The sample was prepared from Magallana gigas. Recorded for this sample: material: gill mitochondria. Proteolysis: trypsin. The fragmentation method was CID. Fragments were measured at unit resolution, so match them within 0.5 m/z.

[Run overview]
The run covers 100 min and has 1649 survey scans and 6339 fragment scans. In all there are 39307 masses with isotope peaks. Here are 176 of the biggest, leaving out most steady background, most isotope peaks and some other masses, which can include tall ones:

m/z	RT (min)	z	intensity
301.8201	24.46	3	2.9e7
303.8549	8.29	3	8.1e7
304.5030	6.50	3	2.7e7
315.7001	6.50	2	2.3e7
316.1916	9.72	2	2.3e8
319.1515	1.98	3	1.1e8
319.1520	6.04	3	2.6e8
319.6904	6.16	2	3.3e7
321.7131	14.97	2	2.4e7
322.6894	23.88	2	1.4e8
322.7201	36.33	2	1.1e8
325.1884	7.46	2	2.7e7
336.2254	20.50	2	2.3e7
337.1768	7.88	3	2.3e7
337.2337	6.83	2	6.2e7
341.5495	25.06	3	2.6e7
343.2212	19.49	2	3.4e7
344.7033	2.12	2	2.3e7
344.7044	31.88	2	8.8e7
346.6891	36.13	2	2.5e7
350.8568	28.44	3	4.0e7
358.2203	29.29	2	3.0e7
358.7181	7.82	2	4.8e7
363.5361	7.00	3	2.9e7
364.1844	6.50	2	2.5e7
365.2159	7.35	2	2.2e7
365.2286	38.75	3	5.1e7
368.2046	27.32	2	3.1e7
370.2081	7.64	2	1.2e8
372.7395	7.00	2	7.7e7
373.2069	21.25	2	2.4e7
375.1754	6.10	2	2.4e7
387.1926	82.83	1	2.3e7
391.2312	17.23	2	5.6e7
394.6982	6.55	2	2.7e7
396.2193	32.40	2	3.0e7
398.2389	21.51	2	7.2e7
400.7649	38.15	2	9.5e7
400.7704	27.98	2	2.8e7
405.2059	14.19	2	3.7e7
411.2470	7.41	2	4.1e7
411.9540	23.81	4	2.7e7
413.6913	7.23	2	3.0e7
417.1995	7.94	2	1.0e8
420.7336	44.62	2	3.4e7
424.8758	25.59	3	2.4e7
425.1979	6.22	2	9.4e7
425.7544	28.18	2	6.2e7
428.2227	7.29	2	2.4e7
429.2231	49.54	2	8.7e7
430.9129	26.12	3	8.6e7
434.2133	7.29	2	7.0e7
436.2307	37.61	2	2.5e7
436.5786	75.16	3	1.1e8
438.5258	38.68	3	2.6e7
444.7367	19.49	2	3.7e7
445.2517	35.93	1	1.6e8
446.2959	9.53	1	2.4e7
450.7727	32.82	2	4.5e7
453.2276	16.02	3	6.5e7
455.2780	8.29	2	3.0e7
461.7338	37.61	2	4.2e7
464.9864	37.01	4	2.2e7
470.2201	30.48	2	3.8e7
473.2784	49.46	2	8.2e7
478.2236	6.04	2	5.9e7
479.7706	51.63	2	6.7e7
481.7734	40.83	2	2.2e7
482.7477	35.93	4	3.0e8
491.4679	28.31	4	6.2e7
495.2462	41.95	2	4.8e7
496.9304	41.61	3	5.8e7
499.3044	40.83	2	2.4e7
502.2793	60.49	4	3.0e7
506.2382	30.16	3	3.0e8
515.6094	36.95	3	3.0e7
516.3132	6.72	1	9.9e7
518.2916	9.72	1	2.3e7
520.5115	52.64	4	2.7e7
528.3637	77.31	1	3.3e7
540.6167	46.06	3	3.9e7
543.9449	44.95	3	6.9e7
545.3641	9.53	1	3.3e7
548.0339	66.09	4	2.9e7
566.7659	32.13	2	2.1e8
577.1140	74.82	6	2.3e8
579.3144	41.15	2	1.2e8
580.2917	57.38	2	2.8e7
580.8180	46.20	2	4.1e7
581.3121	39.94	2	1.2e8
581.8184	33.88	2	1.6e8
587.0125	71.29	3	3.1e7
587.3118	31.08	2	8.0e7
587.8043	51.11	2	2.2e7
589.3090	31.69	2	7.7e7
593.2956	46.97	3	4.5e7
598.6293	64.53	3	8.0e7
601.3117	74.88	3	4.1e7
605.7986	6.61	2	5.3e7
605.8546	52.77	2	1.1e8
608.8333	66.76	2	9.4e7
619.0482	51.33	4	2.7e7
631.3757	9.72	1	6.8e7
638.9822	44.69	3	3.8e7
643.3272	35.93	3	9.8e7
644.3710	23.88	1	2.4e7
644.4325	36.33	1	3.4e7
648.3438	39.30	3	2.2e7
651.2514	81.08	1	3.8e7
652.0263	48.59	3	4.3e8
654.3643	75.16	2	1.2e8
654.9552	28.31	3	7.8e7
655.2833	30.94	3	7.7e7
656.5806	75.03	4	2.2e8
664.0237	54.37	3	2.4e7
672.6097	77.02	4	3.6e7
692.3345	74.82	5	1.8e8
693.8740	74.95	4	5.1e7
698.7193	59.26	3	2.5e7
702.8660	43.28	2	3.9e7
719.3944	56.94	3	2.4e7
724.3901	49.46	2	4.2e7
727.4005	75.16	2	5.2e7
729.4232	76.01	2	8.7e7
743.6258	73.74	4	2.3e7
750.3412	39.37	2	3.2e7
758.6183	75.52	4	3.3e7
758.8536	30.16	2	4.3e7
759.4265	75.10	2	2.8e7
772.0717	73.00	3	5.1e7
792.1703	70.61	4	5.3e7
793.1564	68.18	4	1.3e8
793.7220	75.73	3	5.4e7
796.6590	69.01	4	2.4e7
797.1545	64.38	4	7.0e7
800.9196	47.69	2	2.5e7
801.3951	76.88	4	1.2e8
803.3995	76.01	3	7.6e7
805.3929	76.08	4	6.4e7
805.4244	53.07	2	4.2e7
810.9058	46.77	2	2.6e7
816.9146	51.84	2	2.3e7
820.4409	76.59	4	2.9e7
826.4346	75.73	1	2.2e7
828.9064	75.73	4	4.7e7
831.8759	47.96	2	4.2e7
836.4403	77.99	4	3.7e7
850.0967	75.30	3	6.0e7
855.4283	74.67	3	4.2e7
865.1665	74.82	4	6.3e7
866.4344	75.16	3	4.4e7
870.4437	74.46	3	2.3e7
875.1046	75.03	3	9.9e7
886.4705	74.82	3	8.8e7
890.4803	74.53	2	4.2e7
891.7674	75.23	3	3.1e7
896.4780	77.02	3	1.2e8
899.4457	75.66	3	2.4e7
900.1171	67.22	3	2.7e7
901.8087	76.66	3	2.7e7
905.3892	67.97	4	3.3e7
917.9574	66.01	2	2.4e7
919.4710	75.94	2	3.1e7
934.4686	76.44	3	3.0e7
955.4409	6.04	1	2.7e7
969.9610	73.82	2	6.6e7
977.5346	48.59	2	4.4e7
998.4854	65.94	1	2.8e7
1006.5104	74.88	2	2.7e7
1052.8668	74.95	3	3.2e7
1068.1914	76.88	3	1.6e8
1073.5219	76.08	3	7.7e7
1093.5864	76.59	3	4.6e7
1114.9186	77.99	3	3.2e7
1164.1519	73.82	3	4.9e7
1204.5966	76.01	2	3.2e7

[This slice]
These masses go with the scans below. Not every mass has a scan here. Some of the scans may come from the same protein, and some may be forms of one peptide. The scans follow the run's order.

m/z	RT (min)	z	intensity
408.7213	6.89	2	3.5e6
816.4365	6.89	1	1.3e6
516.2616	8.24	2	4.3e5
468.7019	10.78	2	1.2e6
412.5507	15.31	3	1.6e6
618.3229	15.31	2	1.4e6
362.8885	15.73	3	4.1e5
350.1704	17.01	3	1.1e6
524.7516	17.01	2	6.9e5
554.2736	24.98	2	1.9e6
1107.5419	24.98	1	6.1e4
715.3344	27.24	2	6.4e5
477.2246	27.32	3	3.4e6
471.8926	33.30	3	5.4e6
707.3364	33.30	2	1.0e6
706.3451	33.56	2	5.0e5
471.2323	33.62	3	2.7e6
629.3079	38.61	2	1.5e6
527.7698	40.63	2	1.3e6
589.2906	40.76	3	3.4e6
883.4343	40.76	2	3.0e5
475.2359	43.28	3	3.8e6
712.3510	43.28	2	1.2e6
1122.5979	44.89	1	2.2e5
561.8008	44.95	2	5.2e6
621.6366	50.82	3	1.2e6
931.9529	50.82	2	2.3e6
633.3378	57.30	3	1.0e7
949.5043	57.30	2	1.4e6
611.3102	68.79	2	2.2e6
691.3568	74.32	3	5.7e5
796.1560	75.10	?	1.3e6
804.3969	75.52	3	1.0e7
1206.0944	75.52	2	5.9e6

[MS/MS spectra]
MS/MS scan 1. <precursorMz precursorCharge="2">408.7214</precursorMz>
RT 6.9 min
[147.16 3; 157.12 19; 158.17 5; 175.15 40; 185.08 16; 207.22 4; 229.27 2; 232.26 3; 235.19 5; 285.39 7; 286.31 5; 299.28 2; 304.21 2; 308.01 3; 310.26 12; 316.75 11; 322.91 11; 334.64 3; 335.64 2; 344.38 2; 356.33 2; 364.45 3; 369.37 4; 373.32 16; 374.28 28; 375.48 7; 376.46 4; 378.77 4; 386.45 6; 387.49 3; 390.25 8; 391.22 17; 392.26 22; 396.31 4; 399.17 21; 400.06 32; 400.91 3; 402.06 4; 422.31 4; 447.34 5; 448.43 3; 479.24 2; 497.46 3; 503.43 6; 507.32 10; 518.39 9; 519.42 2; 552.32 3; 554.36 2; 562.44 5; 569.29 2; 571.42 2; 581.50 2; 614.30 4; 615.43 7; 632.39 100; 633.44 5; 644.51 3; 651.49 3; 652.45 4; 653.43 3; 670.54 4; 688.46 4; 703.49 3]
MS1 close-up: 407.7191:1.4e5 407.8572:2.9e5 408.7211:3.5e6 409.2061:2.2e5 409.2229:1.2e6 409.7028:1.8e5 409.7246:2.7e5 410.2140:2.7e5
Ions assigned:
y1	147.16
a2	157.12
b2	185.08
b3	299.28
y2	310.26
y5(2+)	316.75
y6(2+)	373.32
p-H2O(2+)	400.06
y3	447.34
b5	507.32
y4	518.39
y4 iso1	519.42
y5	632.39
y5 iso1	633.44
b6-H2O	652.45
Interpretation: AINAHYK
Est. probability: 0.99
Could also be: none in contention

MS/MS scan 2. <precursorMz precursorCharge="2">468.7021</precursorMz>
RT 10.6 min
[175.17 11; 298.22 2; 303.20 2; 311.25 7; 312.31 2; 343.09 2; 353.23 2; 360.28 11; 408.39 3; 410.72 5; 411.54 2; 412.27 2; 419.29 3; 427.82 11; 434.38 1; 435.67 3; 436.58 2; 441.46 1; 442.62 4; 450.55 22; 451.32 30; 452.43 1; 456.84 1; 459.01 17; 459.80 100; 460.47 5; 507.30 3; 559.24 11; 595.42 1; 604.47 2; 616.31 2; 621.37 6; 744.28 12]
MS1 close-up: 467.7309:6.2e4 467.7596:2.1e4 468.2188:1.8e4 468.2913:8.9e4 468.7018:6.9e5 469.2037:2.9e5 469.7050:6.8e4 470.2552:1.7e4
Ions assigned:
y1	175.17
b2-H2O	298.22
y2	303.20
y5(2+)	311.25
y3	360.28
p-H2O(2+)	459.80
y4	507.30
b4-H2O	559.24
b5-H2O	616.31
y5	621.37
b6-H2O	744.28
Interpretation: EWNM[+15.9949]GQR
Est. probability: 0.99
Could also be: none in contention

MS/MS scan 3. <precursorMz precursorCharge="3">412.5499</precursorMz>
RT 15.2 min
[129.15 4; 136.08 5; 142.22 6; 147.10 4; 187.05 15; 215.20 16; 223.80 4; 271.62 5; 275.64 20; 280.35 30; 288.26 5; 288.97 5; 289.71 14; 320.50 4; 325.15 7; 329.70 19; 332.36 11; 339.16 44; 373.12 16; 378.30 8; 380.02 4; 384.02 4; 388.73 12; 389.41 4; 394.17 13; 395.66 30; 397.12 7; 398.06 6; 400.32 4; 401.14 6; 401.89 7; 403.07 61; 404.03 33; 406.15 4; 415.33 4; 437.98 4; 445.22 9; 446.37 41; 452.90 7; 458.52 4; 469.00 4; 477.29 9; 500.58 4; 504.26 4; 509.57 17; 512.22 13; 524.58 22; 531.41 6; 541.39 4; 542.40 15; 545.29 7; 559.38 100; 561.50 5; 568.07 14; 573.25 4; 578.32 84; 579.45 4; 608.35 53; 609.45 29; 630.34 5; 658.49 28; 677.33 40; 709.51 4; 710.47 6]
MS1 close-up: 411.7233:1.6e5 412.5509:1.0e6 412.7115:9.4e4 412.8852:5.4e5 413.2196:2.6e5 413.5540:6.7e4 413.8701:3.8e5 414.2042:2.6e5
Ions assigned:
Imm-Y	136.08
y1	147.10
y5(2+)	280.35
b5(2+)	289.71
y6(2+)	329.70
y3	332.36
b6(2+)	339.16
b7(2+)	395.66
b4	415.33
y4	446.37
b8(2+)	452.90
y8(2+)	469.00
y5-NH3	542.40
y5	559.38
b5	578.32
b5 iso1	579.45
y6	658.49
b6	677.33
Interpretation: KGNDYVLNGQK
Est. probability: 0.99
Could also be: none in contention

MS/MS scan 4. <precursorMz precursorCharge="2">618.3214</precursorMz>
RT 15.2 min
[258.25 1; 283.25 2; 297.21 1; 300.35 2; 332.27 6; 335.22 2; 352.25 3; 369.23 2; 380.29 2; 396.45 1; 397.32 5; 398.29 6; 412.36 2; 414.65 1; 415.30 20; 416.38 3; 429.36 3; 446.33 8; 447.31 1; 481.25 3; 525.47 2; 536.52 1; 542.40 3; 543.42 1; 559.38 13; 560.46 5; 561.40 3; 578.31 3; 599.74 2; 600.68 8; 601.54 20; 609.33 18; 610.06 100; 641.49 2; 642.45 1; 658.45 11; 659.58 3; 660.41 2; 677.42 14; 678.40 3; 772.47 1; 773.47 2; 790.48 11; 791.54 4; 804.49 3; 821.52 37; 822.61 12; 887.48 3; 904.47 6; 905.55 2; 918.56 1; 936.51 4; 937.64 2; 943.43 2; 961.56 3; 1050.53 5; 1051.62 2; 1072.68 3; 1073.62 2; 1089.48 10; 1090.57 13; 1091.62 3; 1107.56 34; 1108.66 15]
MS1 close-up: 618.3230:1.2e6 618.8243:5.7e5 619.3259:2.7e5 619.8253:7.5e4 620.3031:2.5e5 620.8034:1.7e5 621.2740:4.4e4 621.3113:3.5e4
Same neutral mass as scan 3, at another charge and at about the same time. Recurring here: that scan's b4, b5, b6, y3, y4, y5 and y6.
Ions assigned:
y3	332.27
b4-H2O	397.32
b4-NH3	398.29
b4	415.30
b4 iso1	416.38
y4-NH3	429.36
y4	446.33
y4 iso1	447.31
y5-NH3	542.40
y5-NH3 iso1	543.42
y5	559.38
y5 iso1	560.46
b5	578.31
p-H2O(2+)	609.33
y6	658.45
y6 iso1	659.58
b6	677.42
b6 iso1	678.40
b7-NH3	773.47
b7	790.48
b7 iso1	791.54
y7-NH3	804.49
y7	821.52
y7 iso1	822.61
b8-NH3	887.48
b8	904.47
b8 iso1	905.55
y8	936.51
y8 iso1	937.64
b9	961.56
y9	1050.53
y9 iso1	1051.62
b10-NH3	1072.68
b10-NH3 iso1	1073.62
b10	1089.48
y10-NH3	1090.57
y10-NH3 iso1	1091.62
y10	1107.56
y10 iso1	1108.66
Interpretation: KGNDYVLNGQK
Est. probability: 0.99
Could also be: none in contention

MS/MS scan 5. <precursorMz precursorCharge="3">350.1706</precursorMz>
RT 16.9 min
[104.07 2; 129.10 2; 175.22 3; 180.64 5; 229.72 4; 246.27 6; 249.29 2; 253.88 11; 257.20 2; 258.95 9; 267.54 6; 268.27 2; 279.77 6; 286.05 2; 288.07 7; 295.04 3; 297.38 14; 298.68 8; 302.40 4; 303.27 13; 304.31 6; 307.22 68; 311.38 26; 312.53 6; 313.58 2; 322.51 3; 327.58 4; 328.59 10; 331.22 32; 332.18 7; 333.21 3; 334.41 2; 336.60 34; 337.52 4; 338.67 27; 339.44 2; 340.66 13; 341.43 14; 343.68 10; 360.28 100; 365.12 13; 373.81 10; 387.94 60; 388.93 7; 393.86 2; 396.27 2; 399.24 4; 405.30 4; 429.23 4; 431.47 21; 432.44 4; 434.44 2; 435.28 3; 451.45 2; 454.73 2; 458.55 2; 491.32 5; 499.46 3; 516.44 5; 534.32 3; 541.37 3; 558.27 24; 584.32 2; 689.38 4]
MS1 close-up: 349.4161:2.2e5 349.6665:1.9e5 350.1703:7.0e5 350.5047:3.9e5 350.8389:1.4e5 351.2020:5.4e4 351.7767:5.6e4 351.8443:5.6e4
Against scan 2, the neutral mass is about 112.10 Da heavier. The peaks in common include that scan's y1, y2 and y3.
Ions assigned:
y1	175.22
y4(2+)	246.27
b4(2+)	279.77
y2	303.27
b5-H2O(2+) or b5-NH3(2+)	336.60
y3	360.28
b6-H2O(2+) or b6-NH3(2+)	365.12
b6(2+)	373.81
y6(2+)	396.27
y4	491.32
b4	558.27
b5	689.38
Interpretation: KEWNMGQR
Est. probability: 0.98
Could also be: none in contention

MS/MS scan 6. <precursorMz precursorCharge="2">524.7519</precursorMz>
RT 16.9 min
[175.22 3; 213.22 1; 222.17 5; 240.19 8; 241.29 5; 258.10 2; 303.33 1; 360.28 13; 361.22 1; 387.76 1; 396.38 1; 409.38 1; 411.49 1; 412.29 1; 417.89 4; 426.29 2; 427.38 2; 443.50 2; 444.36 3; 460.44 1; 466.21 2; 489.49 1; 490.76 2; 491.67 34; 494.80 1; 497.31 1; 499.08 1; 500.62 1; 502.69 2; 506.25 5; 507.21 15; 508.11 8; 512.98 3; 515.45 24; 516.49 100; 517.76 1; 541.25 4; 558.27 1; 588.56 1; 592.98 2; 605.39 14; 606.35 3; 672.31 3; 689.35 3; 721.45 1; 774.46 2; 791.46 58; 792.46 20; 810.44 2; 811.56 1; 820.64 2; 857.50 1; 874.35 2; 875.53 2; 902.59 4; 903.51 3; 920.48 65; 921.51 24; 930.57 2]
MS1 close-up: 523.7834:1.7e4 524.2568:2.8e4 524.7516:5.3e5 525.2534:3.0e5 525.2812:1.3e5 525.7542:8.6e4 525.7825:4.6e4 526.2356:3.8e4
Same neutral mass as scan 5, in a different charge state and at about the same time. Shared peaks include scan 5's b5, y1 and y3.
Ions assigned:
y1	175.22
b2-H2O	240.19
b2	258.10
y3	360.28
y3 iso1	361.22
b3-NH3	427.38
b3	444.36
b4-NH3	541.25
y5	605.39
y5 iso1	606.35
b5-NH3	672.31
b5	689.35
y6	791.46
y6 iso1	792.46
b7	874.35
b7 iso1	875.53
y7-H2O	902.59
y7	920.48
y7 iso1	921.51
Interpretation: KEWNMGQR
Est. probability: 0.99
Could also be: none in contention

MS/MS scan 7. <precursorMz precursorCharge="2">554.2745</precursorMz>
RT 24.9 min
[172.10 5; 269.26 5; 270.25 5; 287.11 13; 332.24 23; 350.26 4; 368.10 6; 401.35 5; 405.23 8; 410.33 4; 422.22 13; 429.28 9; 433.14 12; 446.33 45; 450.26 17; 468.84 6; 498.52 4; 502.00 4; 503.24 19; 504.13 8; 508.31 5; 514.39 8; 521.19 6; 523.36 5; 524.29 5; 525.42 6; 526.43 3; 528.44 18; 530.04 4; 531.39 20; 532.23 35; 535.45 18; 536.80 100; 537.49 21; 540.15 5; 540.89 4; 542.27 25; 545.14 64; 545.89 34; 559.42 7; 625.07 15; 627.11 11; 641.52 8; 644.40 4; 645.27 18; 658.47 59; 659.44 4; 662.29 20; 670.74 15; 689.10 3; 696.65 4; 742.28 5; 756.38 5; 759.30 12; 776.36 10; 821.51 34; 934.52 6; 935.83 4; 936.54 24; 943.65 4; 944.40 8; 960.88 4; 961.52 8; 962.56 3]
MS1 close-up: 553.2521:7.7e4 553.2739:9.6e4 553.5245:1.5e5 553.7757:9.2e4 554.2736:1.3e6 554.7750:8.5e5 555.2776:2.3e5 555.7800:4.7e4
Compared with scan 3, the neutral mass is about 128.09 Da lighter. Shared peaks include scan 3's y3, y4, y5, y6 and y8(2+). Moved by the same mass: that scan's b4 to 287.11 (b3 here), b5 to 450.26 (b4 here).
Ions assigned:
b2	172.10
b3-H2O	269.26
b3	287.11
y3	332.24
a4	422.22
y4-NH3	429.28
b4-NH3	433.14
y4	446.33
b4	450.26
y8(2+)	468.84
b5-NH3	532.23
y5-NH3	542.27
p-H2O(2+)	545.14
y5	559.42
b6-H2O	644.40
b6-NH3	645.27
y6	658.47
y6 iso1	659.44
b6	662.29
b7-NH3	759.30
b7	776.36
y7	821.51
y8	936.54
b9-NH3	944.40
b9	961.52
b9 iso1	962.56
Interpretation: GNDYVLNGQK
Est. probability: 0.99
Could also be: none in contention

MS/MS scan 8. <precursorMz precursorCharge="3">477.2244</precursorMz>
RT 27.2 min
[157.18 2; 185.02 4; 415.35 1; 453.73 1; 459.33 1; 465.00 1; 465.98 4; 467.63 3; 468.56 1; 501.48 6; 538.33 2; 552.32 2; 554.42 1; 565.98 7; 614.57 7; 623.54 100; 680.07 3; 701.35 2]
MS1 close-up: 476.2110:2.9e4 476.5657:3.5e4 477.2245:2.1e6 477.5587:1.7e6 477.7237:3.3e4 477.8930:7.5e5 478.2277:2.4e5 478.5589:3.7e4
Ions assigned:
b2	185.02
y7(2+)	465.98
y8(2+)	501.48
y9(2+)	565.98
y10(2+)	623.54
y11(2+)	680.07
Interpretation: ALDEATKYSM[+15.9949]ER
Est. probability: 0.99
Could also be: none in contention

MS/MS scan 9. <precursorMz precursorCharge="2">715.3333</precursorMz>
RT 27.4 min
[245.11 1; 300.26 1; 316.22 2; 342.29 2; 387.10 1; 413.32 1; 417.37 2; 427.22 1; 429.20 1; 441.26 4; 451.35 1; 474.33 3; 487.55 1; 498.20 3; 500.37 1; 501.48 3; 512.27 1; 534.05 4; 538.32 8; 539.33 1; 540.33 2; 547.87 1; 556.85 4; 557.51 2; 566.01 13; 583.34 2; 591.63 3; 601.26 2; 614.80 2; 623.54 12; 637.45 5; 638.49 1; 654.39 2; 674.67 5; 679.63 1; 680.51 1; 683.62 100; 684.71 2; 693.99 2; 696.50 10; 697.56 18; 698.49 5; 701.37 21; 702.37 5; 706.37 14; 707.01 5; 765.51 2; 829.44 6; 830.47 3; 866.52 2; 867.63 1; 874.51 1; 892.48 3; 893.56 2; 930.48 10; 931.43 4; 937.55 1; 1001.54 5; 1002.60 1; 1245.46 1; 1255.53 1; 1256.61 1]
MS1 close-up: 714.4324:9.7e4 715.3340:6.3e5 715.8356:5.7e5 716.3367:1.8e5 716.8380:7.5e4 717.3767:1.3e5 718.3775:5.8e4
The same neutral mass as scan 8, at another charge and at about the same time. The peaks in common include scan 8's y8(2+), y9(2+) and y10(2+).
Ions assigned:
y8(2+)	501.48
y4	538.32
y4 iso1	539.33
y9-H2O(2+)	556.85
y9(2+)	566.01
b6	601.26
y10(2+)	623.54
y5	701.37
y5 iso1	702.37
p-H2O(2+)	706.37
y6	829.44
y6 iso1	830.47
b8	892.48
b8 iso1	893.56
y7	930.48
y7 iso1	931.43
y8	1001.54
y8 iso1	1002.60
Interpretation: ALDEATKYSM[+15.9949]ER
Est. probability: 0.99
Could also be: none in contention

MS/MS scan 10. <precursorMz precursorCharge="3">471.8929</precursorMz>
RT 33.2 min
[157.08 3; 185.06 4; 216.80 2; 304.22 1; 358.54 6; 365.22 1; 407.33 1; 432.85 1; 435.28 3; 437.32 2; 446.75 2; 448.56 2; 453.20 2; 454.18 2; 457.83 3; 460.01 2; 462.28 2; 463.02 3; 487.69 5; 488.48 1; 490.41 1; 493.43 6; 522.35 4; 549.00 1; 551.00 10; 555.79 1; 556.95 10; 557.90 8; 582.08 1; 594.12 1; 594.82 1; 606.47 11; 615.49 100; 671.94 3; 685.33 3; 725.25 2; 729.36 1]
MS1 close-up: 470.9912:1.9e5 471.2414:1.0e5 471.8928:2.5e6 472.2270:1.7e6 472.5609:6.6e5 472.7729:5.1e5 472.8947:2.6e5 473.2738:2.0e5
Against scan 8, the neutral mass is about 15.99 Da lighter. Shared peaks include scan 8's b2. Moved by the same mass, divided by the ion's charge: that scan's y7(2+) to 457.83, y8(2+) to 493.43, y10(2+) to 615.49, y11(2+) to 671.94.
Ions assigned:
b2	185.06
y3	435.28
y7(2+)	457.83
y8(2+)	493.43
y4	522.35
y10-H2O(2+)	606.47
y10(2+)	615.49
y11(2+)	671.94
y5	685.33
Interpretation: ALDEATKYSMER
Est. probability: 0.99
Could also be: none in contention

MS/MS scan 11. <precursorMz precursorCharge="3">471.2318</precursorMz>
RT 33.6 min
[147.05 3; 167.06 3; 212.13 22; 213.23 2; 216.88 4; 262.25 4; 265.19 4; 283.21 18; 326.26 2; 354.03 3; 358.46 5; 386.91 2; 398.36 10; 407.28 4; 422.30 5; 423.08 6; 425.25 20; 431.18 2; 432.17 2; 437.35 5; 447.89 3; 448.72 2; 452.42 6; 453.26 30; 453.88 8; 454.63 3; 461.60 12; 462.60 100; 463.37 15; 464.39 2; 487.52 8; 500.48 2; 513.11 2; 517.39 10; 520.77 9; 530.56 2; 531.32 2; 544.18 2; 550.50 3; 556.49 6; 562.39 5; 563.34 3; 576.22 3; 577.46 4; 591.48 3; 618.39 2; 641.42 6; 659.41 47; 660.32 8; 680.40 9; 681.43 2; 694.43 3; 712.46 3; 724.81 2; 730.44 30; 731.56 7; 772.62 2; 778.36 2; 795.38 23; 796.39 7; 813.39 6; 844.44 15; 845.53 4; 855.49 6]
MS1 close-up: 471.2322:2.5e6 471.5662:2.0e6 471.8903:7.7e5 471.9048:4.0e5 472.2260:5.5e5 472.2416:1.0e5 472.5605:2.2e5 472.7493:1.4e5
Ions assigned:
y1	147.05
y2	262.25
y3-H2O	407.28
y3	425.25
b4-H2O	453.26
y9(2+)	520.77
y4	562.39
y10(2+)	577.46
y5	659.41
y5 iso1	660.32
y6	730.44
y6 iso1	731.56
y7	844.44
y7 iso1	845.53
Interpretation: EEIVPNAPHYDK
Est. probability: 0.99
Could also be: none in contention

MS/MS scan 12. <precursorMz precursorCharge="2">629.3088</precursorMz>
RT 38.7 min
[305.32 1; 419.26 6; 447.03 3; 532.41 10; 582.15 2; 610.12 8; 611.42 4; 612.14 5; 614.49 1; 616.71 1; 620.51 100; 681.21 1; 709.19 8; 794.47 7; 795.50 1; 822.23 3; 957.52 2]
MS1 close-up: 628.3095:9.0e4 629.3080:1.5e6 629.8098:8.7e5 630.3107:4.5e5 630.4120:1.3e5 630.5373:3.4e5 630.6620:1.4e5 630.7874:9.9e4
Ions assigned:
y4	419.26
b4-NH3	447.03
y5	532.41
b5-NH3	610.12
p-H2O(2+)	620.51
b6-NH3	709.19
y7	794.47
y7 iso1	795.50
y8	957.52
Interpretation: QGDYYVLNGTK
Est. probability: 0.99
Could also be: none in contention

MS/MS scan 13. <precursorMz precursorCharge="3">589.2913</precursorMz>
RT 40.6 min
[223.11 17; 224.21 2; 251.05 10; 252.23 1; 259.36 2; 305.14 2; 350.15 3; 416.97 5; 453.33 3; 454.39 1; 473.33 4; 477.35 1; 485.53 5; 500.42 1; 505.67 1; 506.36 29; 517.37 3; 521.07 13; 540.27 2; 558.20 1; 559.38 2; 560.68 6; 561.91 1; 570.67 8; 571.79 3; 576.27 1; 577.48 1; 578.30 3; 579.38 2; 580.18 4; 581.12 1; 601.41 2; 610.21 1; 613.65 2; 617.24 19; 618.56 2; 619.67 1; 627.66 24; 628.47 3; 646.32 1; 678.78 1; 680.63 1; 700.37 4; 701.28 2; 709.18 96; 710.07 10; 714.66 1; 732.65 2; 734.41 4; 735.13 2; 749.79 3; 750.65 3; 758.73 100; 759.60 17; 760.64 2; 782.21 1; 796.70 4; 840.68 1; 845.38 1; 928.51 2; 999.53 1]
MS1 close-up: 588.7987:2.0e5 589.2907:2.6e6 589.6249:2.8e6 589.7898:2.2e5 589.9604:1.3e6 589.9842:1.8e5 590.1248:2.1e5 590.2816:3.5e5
Ions assigned:
a2	223.11
b2	251.05
y4(2+)	259.36
b3	350.15
y7(2+)	416.97
y8(2+)	485.53
y13(3+)	506.36
y4	517.37
y9(2+)	521.07
y10(2+)	570.67
y11(2+)	627.66
y12(2+)	709.18
y13(2+)	758.73
b14(2+)	796.70
Interpretation: SYVYNVAHSLDRGER
Est. probability: 0.99
Could also be: none in contention

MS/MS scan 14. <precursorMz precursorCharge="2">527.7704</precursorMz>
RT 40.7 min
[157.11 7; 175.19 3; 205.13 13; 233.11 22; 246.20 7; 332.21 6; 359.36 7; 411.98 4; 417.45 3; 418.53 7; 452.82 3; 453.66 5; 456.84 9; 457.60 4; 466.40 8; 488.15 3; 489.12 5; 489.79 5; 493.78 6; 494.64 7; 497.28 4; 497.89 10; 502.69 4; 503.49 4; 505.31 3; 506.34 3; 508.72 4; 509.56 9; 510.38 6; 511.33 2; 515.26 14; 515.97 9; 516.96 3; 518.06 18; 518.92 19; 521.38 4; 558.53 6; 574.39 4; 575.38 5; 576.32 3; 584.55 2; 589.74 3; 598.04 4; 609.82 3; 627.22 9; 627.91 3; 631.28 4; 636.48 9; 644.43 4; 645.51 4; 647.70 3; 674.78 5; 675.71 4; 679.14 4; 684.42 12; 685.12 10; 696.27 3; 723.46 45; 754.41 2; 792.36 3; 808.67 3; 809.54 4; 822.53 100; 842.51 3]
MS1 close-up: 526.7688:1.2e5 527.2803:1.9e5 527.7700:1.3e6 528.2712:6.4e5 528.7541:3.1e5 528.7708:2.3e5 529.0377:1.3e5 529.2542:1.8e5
Ions assigned:
y1	175.19
a2	205.13
b2	233.11
y2	246.20
b3	332.21
y3	359.36
b5-H2O	515.26
p-H2O(2+)	518.92
y5	636.48
b6	696.27
y6	723.46
b7-NH3	792.36
b7	809.54
y7	822.53
Interpretation: TMVSNYLAR
Est. probability: 0.99
Could also be: none in contention

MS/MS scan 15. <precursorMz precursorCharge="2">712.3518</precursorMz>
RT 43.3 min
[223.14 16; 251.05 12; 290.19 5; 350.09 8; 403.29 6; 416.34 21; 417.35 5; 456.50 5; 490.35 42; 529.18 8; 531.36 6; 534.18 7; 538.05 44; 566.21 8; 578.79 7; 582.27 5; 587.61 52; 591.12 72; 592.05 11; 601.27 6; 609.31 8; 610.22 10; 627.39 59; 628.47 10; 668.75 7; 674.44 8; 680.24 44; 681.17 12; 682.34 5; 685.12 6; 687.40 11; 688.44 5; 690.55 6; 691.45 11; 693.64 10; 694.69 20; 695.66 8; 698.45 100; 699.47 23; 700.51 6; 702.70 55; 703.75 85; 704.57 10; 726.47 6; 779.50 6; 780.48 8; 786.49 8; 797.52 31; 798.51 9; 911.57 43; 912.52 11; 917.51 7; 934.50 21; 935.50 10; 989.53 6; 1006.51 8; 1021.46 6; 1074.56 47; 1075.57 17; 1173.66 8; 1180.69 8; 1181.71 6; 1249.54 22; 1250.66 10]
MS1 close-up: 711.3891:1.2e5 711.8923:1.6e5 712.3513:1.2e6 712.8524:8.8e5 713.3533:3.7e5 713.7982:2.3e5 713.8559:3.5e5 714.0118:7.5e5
Relative to scan 13, this peptide measures about 342.16 Da lighter. Shared peaks include scan 13's b2. Moved by the same mass, divided by the ion's charge: that scan's y11(2+) to 456.50 (y8(2+) here), y12(2+) to 538.05 (y9(2+) here), y13(2+) to 587.61 (y10(2+) here).
Ions assigned:
a2	223.14
b2	251.05
y2	290.19
y6(2+) or b3	350.09
y3	403.29
y8(2+)	456.50
y4	490.35
y9(2+)	538.05
y10(2+)	587.61
y5 or b5	627.39
y6	698.45
y6 iso1	699.47
p-H2O(2+)	703.75
b6	726.47
b7-NH3 or y7-NH3	780.48
y7	797.52
y7 iso1	798.51
y8	911.57
y8 iso1	912.52
b8-NH3	917.51
b8	934.50
b8 iso1	935.50
b9	1021.46
y9	1074.56
y9 iso1	1075.57
y10	1173.66
b11	1249.54
b11 iso1	1250.66
Interpretation: SYVYNVAHSLDR
Est. probability: 0.99
Could also be: none in contention

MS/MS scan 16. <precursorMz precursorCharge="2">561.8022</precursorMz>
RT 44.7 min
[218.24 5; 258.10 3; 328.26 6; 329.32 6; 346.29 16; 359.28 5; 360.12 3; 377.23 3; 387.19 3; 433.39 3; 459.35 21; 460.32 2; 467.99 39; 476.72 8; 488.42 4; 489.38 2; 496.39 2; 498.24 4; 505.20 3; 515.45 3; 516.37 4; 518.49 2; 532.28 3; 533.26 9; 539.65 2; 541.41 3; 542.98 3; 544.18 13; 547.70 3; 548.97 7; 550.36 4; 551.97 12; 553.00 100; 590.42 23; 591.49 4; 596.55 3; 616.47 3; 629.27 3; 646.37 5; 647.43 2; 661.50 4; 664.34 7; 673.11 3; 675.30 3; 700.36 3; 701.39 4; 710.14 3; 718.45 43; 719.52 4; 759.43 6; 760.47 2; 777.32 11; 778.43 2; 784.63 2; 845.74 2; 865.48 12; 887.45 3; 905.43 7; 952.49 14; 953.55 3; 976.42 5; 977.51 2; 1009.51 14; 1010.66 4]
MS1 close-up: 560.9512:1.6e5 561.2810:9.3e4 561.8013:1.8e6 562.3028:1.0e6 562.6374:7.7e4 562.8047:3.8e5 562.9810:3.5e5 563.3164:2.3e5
Ions assigned:
y2	218.24
b3	258.10
y3-H2O	328.26
y3	346.29
a4	377.23
b4-H2O	387.19
y4	459.35
y4 iso1	460.32
y8-H2O(2+)	467.99
b5	533.26
p-H2O(2+)	553.00
y5	590.42
y5 iso1	591.49
b6-H2O	646.37
b6	664.34
y6-H2O	700.36
y6-NH3	701.39
y6	718.45
y6 iso1	719.52
b7-H2O	759.43
b7	777.32
b7 iso1	778.43
y7	865.48
b8-H2O	887.45
b8	905.43
y8	952.49
y8 iso1	953.55
b9	976.42
b9 iso1	977.51
y9	1009.51
y9 iso1	1010.66
Interpretation: IGSFQMIQAK
Est. probability: 0.99
Could also be: none in contention

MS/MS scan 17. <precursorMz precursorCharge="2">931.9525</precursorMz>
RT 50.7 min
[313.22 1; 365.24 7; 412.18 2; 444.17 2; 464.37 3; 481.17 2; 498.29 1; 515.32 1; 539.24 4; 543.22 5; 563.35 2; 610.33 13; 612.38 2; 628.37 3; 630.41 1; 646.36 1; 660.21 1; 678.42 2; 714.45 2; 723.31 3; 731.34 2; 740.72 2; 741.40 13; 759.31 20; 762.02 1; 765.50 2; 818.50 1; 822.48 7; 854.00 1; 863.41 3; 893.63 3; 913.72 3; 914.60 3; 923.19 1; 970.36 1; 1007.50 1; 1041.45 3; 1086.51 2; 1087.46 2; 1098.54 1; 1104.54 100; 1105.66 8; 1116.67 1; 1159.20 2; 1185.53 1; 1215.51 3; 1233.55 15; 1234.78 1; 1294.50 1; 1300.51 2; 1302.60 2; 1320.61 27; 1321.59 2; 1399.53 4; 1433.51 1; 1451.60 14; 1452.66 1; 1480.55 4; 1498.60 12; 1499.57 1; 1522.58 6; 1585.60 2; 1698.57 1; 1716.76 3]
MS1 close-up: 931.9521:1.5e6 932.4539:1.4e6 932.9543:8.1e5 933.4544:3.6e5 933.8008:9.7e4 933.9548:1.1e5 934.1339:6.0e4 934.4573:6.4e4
Ions assigned:
y3	365.24
b5	412.18
y4	464.37
b6	543.22
y5	563.35
y6	678.42
a8	731.34
b8-H2O	741.40
b8	759.31
y7	765.50
y8	822.48
b11	1041.45
y11-H2O	1086.51
b12	1098.54
y11	1104.54
y11 iso1	1105.66
b13	1185.53
y12-H2O	1215.51
y12	1233.55
b14	1300.51
y13-H2O	1302.60
y13	1320.61
y13 iso1	1321.59
b15	1399.53
y14	1451.60
y14 iso1	1452.66
b16-H2O	1480.55
b16	1498.60
b16 iso1	1499.57
y15	1522.58
b17	1585.60
b18	1716.76
Interpretation: VGALAMSEPNAGSDVVSMK
Est. probability: 0.99
Could also be: none in contention

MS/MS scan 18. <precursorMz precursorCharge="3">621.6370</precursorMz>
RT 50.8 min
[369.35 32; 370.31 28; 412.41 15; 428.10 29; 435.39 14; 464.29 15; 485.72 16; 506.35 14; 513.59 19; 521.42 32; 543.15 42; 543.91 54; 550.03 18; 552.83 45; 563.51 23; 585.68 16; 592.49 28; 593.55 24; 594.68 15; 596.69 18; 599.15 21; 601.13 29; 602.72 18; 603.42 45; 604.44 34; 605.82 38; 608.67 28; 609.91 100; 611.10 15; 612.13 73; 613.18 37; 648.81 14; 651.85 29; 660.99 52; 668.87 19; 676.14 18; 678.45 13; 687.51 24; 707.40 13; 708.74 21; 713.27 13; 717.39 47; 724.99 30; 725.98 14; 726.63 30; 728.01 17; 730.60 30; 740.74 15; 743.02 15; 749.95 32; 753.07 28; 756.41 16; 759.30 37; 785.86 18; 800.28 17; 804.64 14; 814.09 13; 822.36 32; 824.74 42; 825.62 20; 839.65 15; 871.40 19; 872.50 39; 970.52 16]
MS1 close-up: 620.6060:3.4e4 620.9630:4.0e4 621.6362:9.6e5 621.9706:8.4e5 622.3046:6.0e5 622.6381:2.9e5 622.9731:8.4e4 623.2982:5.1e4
The same neutral mass as scan 17, at another charge and at about the same time. Recurring here: scan 17's b6, b8, y4, y6 and y8.
Ions assigned:
y4	464.29
b10(2+)	485.72
b11(2+)	521.42
b6	543.15
b12(2+)	550.03
y11(2+)	552.83
y13(2+)	660.99
y6	678.45
y14(2+)	726.63
b16(2+)	749.95
b8	759.30
y8	822.36
b10	970.52
Interpretation: VGALAMSEPNAGSDVVSMK
Est. probability: 0.90
Could also be: none in contention

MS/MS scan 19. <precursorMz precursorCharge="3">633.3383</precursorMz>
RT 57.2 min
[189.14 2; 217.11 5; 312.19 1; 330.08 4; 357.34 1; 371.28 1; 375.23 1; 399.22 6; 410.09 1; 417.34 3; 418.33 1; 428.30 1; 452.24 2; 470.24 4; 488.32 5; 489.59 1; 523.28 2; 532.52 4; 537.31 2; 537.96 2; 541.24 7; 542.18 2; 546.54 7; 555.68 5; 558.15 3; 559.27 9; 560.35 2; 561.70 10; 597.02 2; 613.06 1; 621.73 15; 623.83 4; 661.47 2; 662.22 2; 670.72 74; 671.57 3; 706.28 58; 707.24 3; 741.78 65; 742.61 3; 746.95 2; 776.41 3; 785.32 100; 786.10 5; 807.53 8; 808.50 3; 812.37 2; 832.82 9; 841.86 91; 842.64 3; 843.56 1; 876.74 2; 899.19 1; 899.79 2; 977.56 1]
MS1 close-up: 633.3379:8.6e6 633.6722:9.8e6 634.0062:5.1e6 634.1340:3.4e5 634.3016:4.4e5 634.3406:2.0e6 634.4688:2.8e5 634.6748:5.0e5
Ions assigned:
b2	217.11
b3	330.08
b4-H2O	399.22
b4	417.34
b4 iso1	418.33
b6-H2O	541.24
b6-H2O iso1	542.18
b11(2+)	546.54
y10(2+)	558.15
b6	559.27
b6 iso1	560.35
y16(3+)	561.70
b12(2+)	597.02
y11(2+)	621.73
y12(2+)	670.72
y14(2+)	741.78
y15(2+)	785.32
y7	807.53
y7 iso1	808.50
y16-H2O(2+) or y16-NH3(2+)	832.82
y16(2+)	841.86
Interpretation: TDLSAAPQHGITAFIVEK
Est. probability: 0.99
Could also be: none in contention

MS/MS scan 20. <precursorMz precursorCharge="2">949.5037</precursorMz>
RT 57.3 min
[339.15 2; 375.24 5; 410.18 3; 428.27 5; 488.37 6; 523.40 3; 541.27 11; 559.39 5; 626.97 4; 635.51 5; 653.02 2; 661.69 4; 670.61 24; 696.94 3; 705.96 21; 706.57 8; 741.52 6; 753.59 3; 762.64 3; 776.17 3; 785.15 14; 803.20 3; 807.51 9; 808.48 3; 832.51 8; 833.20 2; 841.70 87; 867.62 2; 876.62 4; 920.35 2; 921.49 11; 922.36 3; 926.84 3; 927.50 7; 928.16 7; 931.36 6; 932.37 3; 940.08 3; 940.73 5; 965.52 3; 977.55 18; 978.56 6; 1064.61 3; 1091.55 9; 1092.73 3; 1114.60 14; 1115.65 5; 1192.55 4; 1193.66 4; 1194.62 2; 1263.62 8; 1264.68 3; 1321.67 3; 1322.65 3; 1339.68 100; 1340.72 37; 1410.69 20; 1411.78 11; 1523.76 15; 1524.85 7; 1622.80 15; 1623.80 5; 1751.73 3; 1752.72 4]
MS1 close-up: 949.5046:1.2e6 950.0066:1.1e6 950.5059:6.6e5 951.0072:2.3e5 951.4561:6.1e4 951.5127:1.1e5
Same neutral mass as scan 19, in a different charge state and at about the same time. Recurring here: scan 19's b6, y7, y12(2+), y14(2+), y15(2+) and y16(2+).
Ions assigned:
y3	375.24
b6-H2O	541.27
b6	559.39
y5	635.51
y12(2+)	670.61
y13(2+) or b14(2+)	705.96
y14(2+)	741.52
y15(2+)	785.15
y7	807.51
y7 iso1	808.48
y16-H2O(2+)	832.51
y16(2+)	841.70
b9	921.49
b9 iso1	922.36
y9	977.55
b11	1091.55
b11 iso1	1092.73
y10	1114.60
y10 iso1	1115.65
b12	1192.55
b13	1263.62
b13 iso1	1264.68
y12-H2O	1321.67
y12	1339.68
y12 iso1	1340.72
b14 or y13	1410.69
b15	1523.76
b15 iso1	1524.85
b16	1622.80
b16 iso1	1623.80
Interpretation: TDLSAAPQHGITAFIVEK
Est. probability: 0.99
Could also be: none in contention

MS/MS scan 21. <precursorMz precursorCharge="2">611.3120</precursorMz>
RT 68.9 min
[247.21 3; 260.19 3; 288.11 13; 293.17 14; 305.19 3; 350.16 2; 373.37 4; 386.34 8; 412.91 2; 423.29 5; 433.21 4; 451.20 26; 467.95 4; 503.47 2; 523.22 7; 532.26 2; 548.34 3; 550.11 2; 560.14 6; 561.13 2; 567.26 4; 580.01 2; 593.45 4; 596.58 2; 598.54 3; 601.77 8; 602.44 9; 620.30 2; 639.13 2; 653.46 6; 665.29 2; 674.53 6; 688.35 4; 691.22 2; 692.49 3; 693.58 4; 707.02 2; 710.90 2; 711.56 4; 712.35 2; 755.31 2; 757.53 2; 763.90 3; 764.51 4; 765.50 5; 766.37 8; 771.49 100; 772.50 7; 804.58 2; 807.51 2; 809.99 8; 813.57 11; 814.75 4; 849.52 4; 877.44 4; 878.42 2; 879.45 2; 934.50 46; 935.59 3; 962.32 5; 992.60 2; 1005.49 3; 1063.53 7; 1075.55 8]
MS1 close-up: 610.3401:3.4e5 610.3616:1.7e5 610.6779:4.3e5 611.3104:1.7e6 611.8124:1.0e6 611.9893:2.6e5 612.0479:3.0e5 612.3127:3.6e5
Ions assigned:
b3	288.11
y3	373.37
y6(2+)	386.34
a4	423.29
b4-H2O	433.21
b4	451.20
y8(2+)	532.26
b5	548.34
p-H2O(2+)	602.44
y5	674.53
y6	771.49
y6 iso1	772.50
y7	934.50
y7 iso1	935.59
y8	1063.53
b9	1075.55
Interpretation: TGEYPWDIIK
Est. probability: 0.99
Could also be: none in contention

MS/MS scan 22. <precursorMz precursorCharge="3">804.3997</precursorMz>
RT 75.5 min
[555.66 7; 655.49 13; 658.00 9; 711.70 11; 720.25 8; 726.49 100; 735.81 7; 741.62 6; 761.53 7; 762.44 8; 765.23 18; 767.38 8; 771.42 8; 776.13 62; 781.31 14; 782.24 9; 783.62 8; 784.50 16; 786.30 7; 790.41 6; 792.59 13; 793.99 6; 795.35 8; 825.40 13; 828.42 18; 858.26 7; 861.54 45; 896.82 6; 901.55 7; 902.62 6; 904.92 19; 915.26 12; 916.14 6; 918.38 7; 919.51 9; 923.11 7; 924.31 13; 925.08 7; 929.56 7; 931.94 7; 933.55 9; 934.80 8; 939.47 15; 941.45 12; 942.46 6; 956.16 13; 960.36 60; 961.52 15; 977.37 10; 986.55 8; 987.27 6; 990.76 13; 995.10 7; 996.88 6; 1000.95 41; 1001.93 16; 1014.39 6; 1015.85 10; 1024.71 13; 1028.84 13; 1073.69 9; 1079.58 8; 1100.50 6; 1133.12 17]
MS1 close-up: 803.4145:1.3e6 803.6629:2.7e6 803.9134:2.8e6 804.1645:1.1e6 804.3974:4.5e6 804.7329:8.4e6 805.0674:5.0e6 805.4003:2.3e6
Ions assigned:
y14(2+)	726.49
b7	762.44
y7	771.42
y15(2+)	776.13
b15-H2O(2+)	783.62
b15(2+)	792.59
y16(2+)	825.40
y8	828.42
b8	861.54
y9	941.45
b9	960.36
b9 iso1	961.52
b22(2+)	1133.12
Interpretation: GITFEDVVVPAENVLGSEGM[+15.9949]GFK
Est. probability: 0.90
Could also be: none in contention

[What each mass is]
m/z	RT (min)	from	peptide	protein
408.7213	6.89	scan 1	AINAHYK	Isovaleryl-CoA dehydrogenase, mitochondrial (K1R8B2)
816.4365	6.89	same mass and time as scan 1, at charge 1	AINAHYK	Isovaleryl-CoA dehydrogenase, mitochondrial (K1R8B2)
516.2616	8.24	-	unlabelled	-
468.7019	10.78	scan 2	EWNM[+15.9949]GQR	Medium-chain specific acyl-CoA dehydrogenase, mitochondrial (A0A8W8KTG8)
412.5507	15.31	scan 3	KGNDYVLNGQK	Medium-chain specific acyl-CoA dehydrogenase, mitochondrial (A0A8W8KTG8)
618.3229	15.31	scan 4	KGNDYVLNGQK	Medium-chain specific acyl-CoA dehydrogenase, mitochondrial (A0A8W8KTG8)
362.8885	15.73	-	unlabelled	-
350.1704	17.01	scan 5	KEWNMGQR	Medium-chain specific acyl-CoA dehydrogenase, mitochondrial (A0A8W8KTG8)
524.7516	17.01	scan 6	KEWNMGQR	Medium-chain specific acyl-CoA dehydrogenase, mitochondrial (A0A8W8KTG8)
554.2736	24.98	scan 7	GNDYVLNGQK	Medium-chain specific acyl-CoA dehydrogenase, mitochondrial (A0A8W8KTG8)
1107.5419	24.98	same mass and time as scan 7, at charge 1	GNDYVLNGQK	Medium-chain specific acyl-CoA dehydrogenase, mitochondrial (A0A8W8KTG8)
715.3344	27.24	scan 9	ALDEATKYSM[+15.9949]ER	Medium-chain specific acyl-CoA dehydrogenase, mitochondrial (A0A8W8KTG8)
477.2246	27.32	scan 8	ALDEATKYSM[+15.9949]ER	Medium-chain specific acyl-CoA dehydrogenase, mitochondrial (A0A8W8KTG8)
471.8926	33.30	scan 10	ALDEATKYSMER	Medium-chain specific acyl-CoA dehydrogenase, mitochondrial (A0A8W8KTG8)
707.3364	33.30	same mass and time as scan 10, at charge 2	ALDEATKYSMER	Medium-chain specific acyl-CoA dehydrogenase, mitochondrial (A0A8W8KTG8)
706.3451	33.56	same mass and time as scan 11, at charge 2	EEIVPNAPHYDK	Medium-chain specific acyl-CoA dehydrogenase, mitochondrial (A0A8W8KTG8)
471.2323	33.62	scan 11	EEIVPNAPHYDK	Medium-chain specific acyl-CoA dehydrogenase, mitochondrial (A0A8W8KTG8)
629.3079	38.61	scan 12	QGDYYVLNGTK	Isovaleryl-CoA dehydrogenase, mitochondrial (K1R8B2)
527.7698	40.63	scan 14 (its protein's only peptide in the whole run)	TMVSNYLAR	Citron Rho-interacting kinase (K1R1P2) (rests on one peptide)
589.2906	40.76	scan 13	SYVYNVAHSLDRGER	Isovaleryl-CoA dehydrogenase, mitochondrial (K1R8B2)
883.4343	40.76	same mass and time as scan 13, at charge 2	SYVYNVAHSLDRGER	Isovaleryl-CoA dehydrogenase, mitochondrial (K1R8B2)
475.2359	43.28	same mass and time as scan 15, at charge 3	SYVYNVAHSLDR	Isovaleryl-CoA dehydrogenase, mitochondrial (K1R8B2)
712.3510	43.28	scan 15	SYVYNVAHSLDR	Isovaleryl-CoA dehydrogenase, mitochondrial (K1R8B2)
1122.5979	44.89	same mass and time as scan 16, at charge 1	IGSFQMIQAK	Isovaleryl-CoA dehydrogenase, mitochondrial (K1R8B2)
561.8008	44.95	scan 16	IGSFQMIQAK	Isovaleryl-CoA dehydrogenase, mitochondrial (K1R8B2)
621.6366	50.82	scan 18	VGALAMSEPNAGSDVVSMK	Isovaleryl-CoA dehydrogenase, mitochondrial (K1R8B2)
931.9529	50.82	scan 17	VGALAMSEPNAGSDVVSMK	Isovaleryl-CoA dehydrogenase, mitochondrial (K1R8B2)
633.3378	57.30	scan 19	TDLSAAPQHGITAFIVEK	Isovaleryl-CoA dehydrogenase, mitochondrial (K1R8B2)
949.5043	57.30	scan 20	TDLSAAPQHGITAFIVEK	Isovaleryl-CoA dehydrogenase, mitochondrial (K1R8B2)
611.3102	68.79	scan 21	TGEYPWDIIK	Medium-chain specific acyl-CoA dehydrogenase, mitochondrial (A0A8W8KTG8)
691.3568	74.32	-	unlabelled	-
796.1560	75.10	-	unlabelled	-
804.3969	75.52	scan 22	GITFEDVVVPAENVLGSEGM[+15.9949]GFK	Medium-chain specific acyl-CoA dehydrogenase, mitochondrial (A0A8W8KTG8)
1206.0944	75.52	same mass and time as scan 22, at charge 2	GITFEDVVVPAENVLGSEGM[+15.9949]GFK	Medium-chain specific acyl-CoA dehydrogenase, mitochondrial (A0A8W8KTG8)

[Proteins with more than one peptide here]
- Scans 1, 12, 13, 15, 16, 17, 18, 19 and 20: 7 peptides of Isovaleryl-CoA dehydrogenase, mitochondrial (CGI_10020389, K1R8B2, Magallana gigas). These scans cover residues 157-175, 181-191, 209-226, 364-373, 386-400 and 465-471 of its 471 residues.
- Scans 2, 3, 4, 5, 6, 7, 8, 9, 10, 11, 21 and 22: 8 peptides of Medium-chain specific acyl-CoA dehydrogenase, mitochondrial (A0A8W8KTG8, Magallana gigas). These scans cover residues 54-75, 175-185, 232-239, 245-267 and 291-302 of its 417 residues.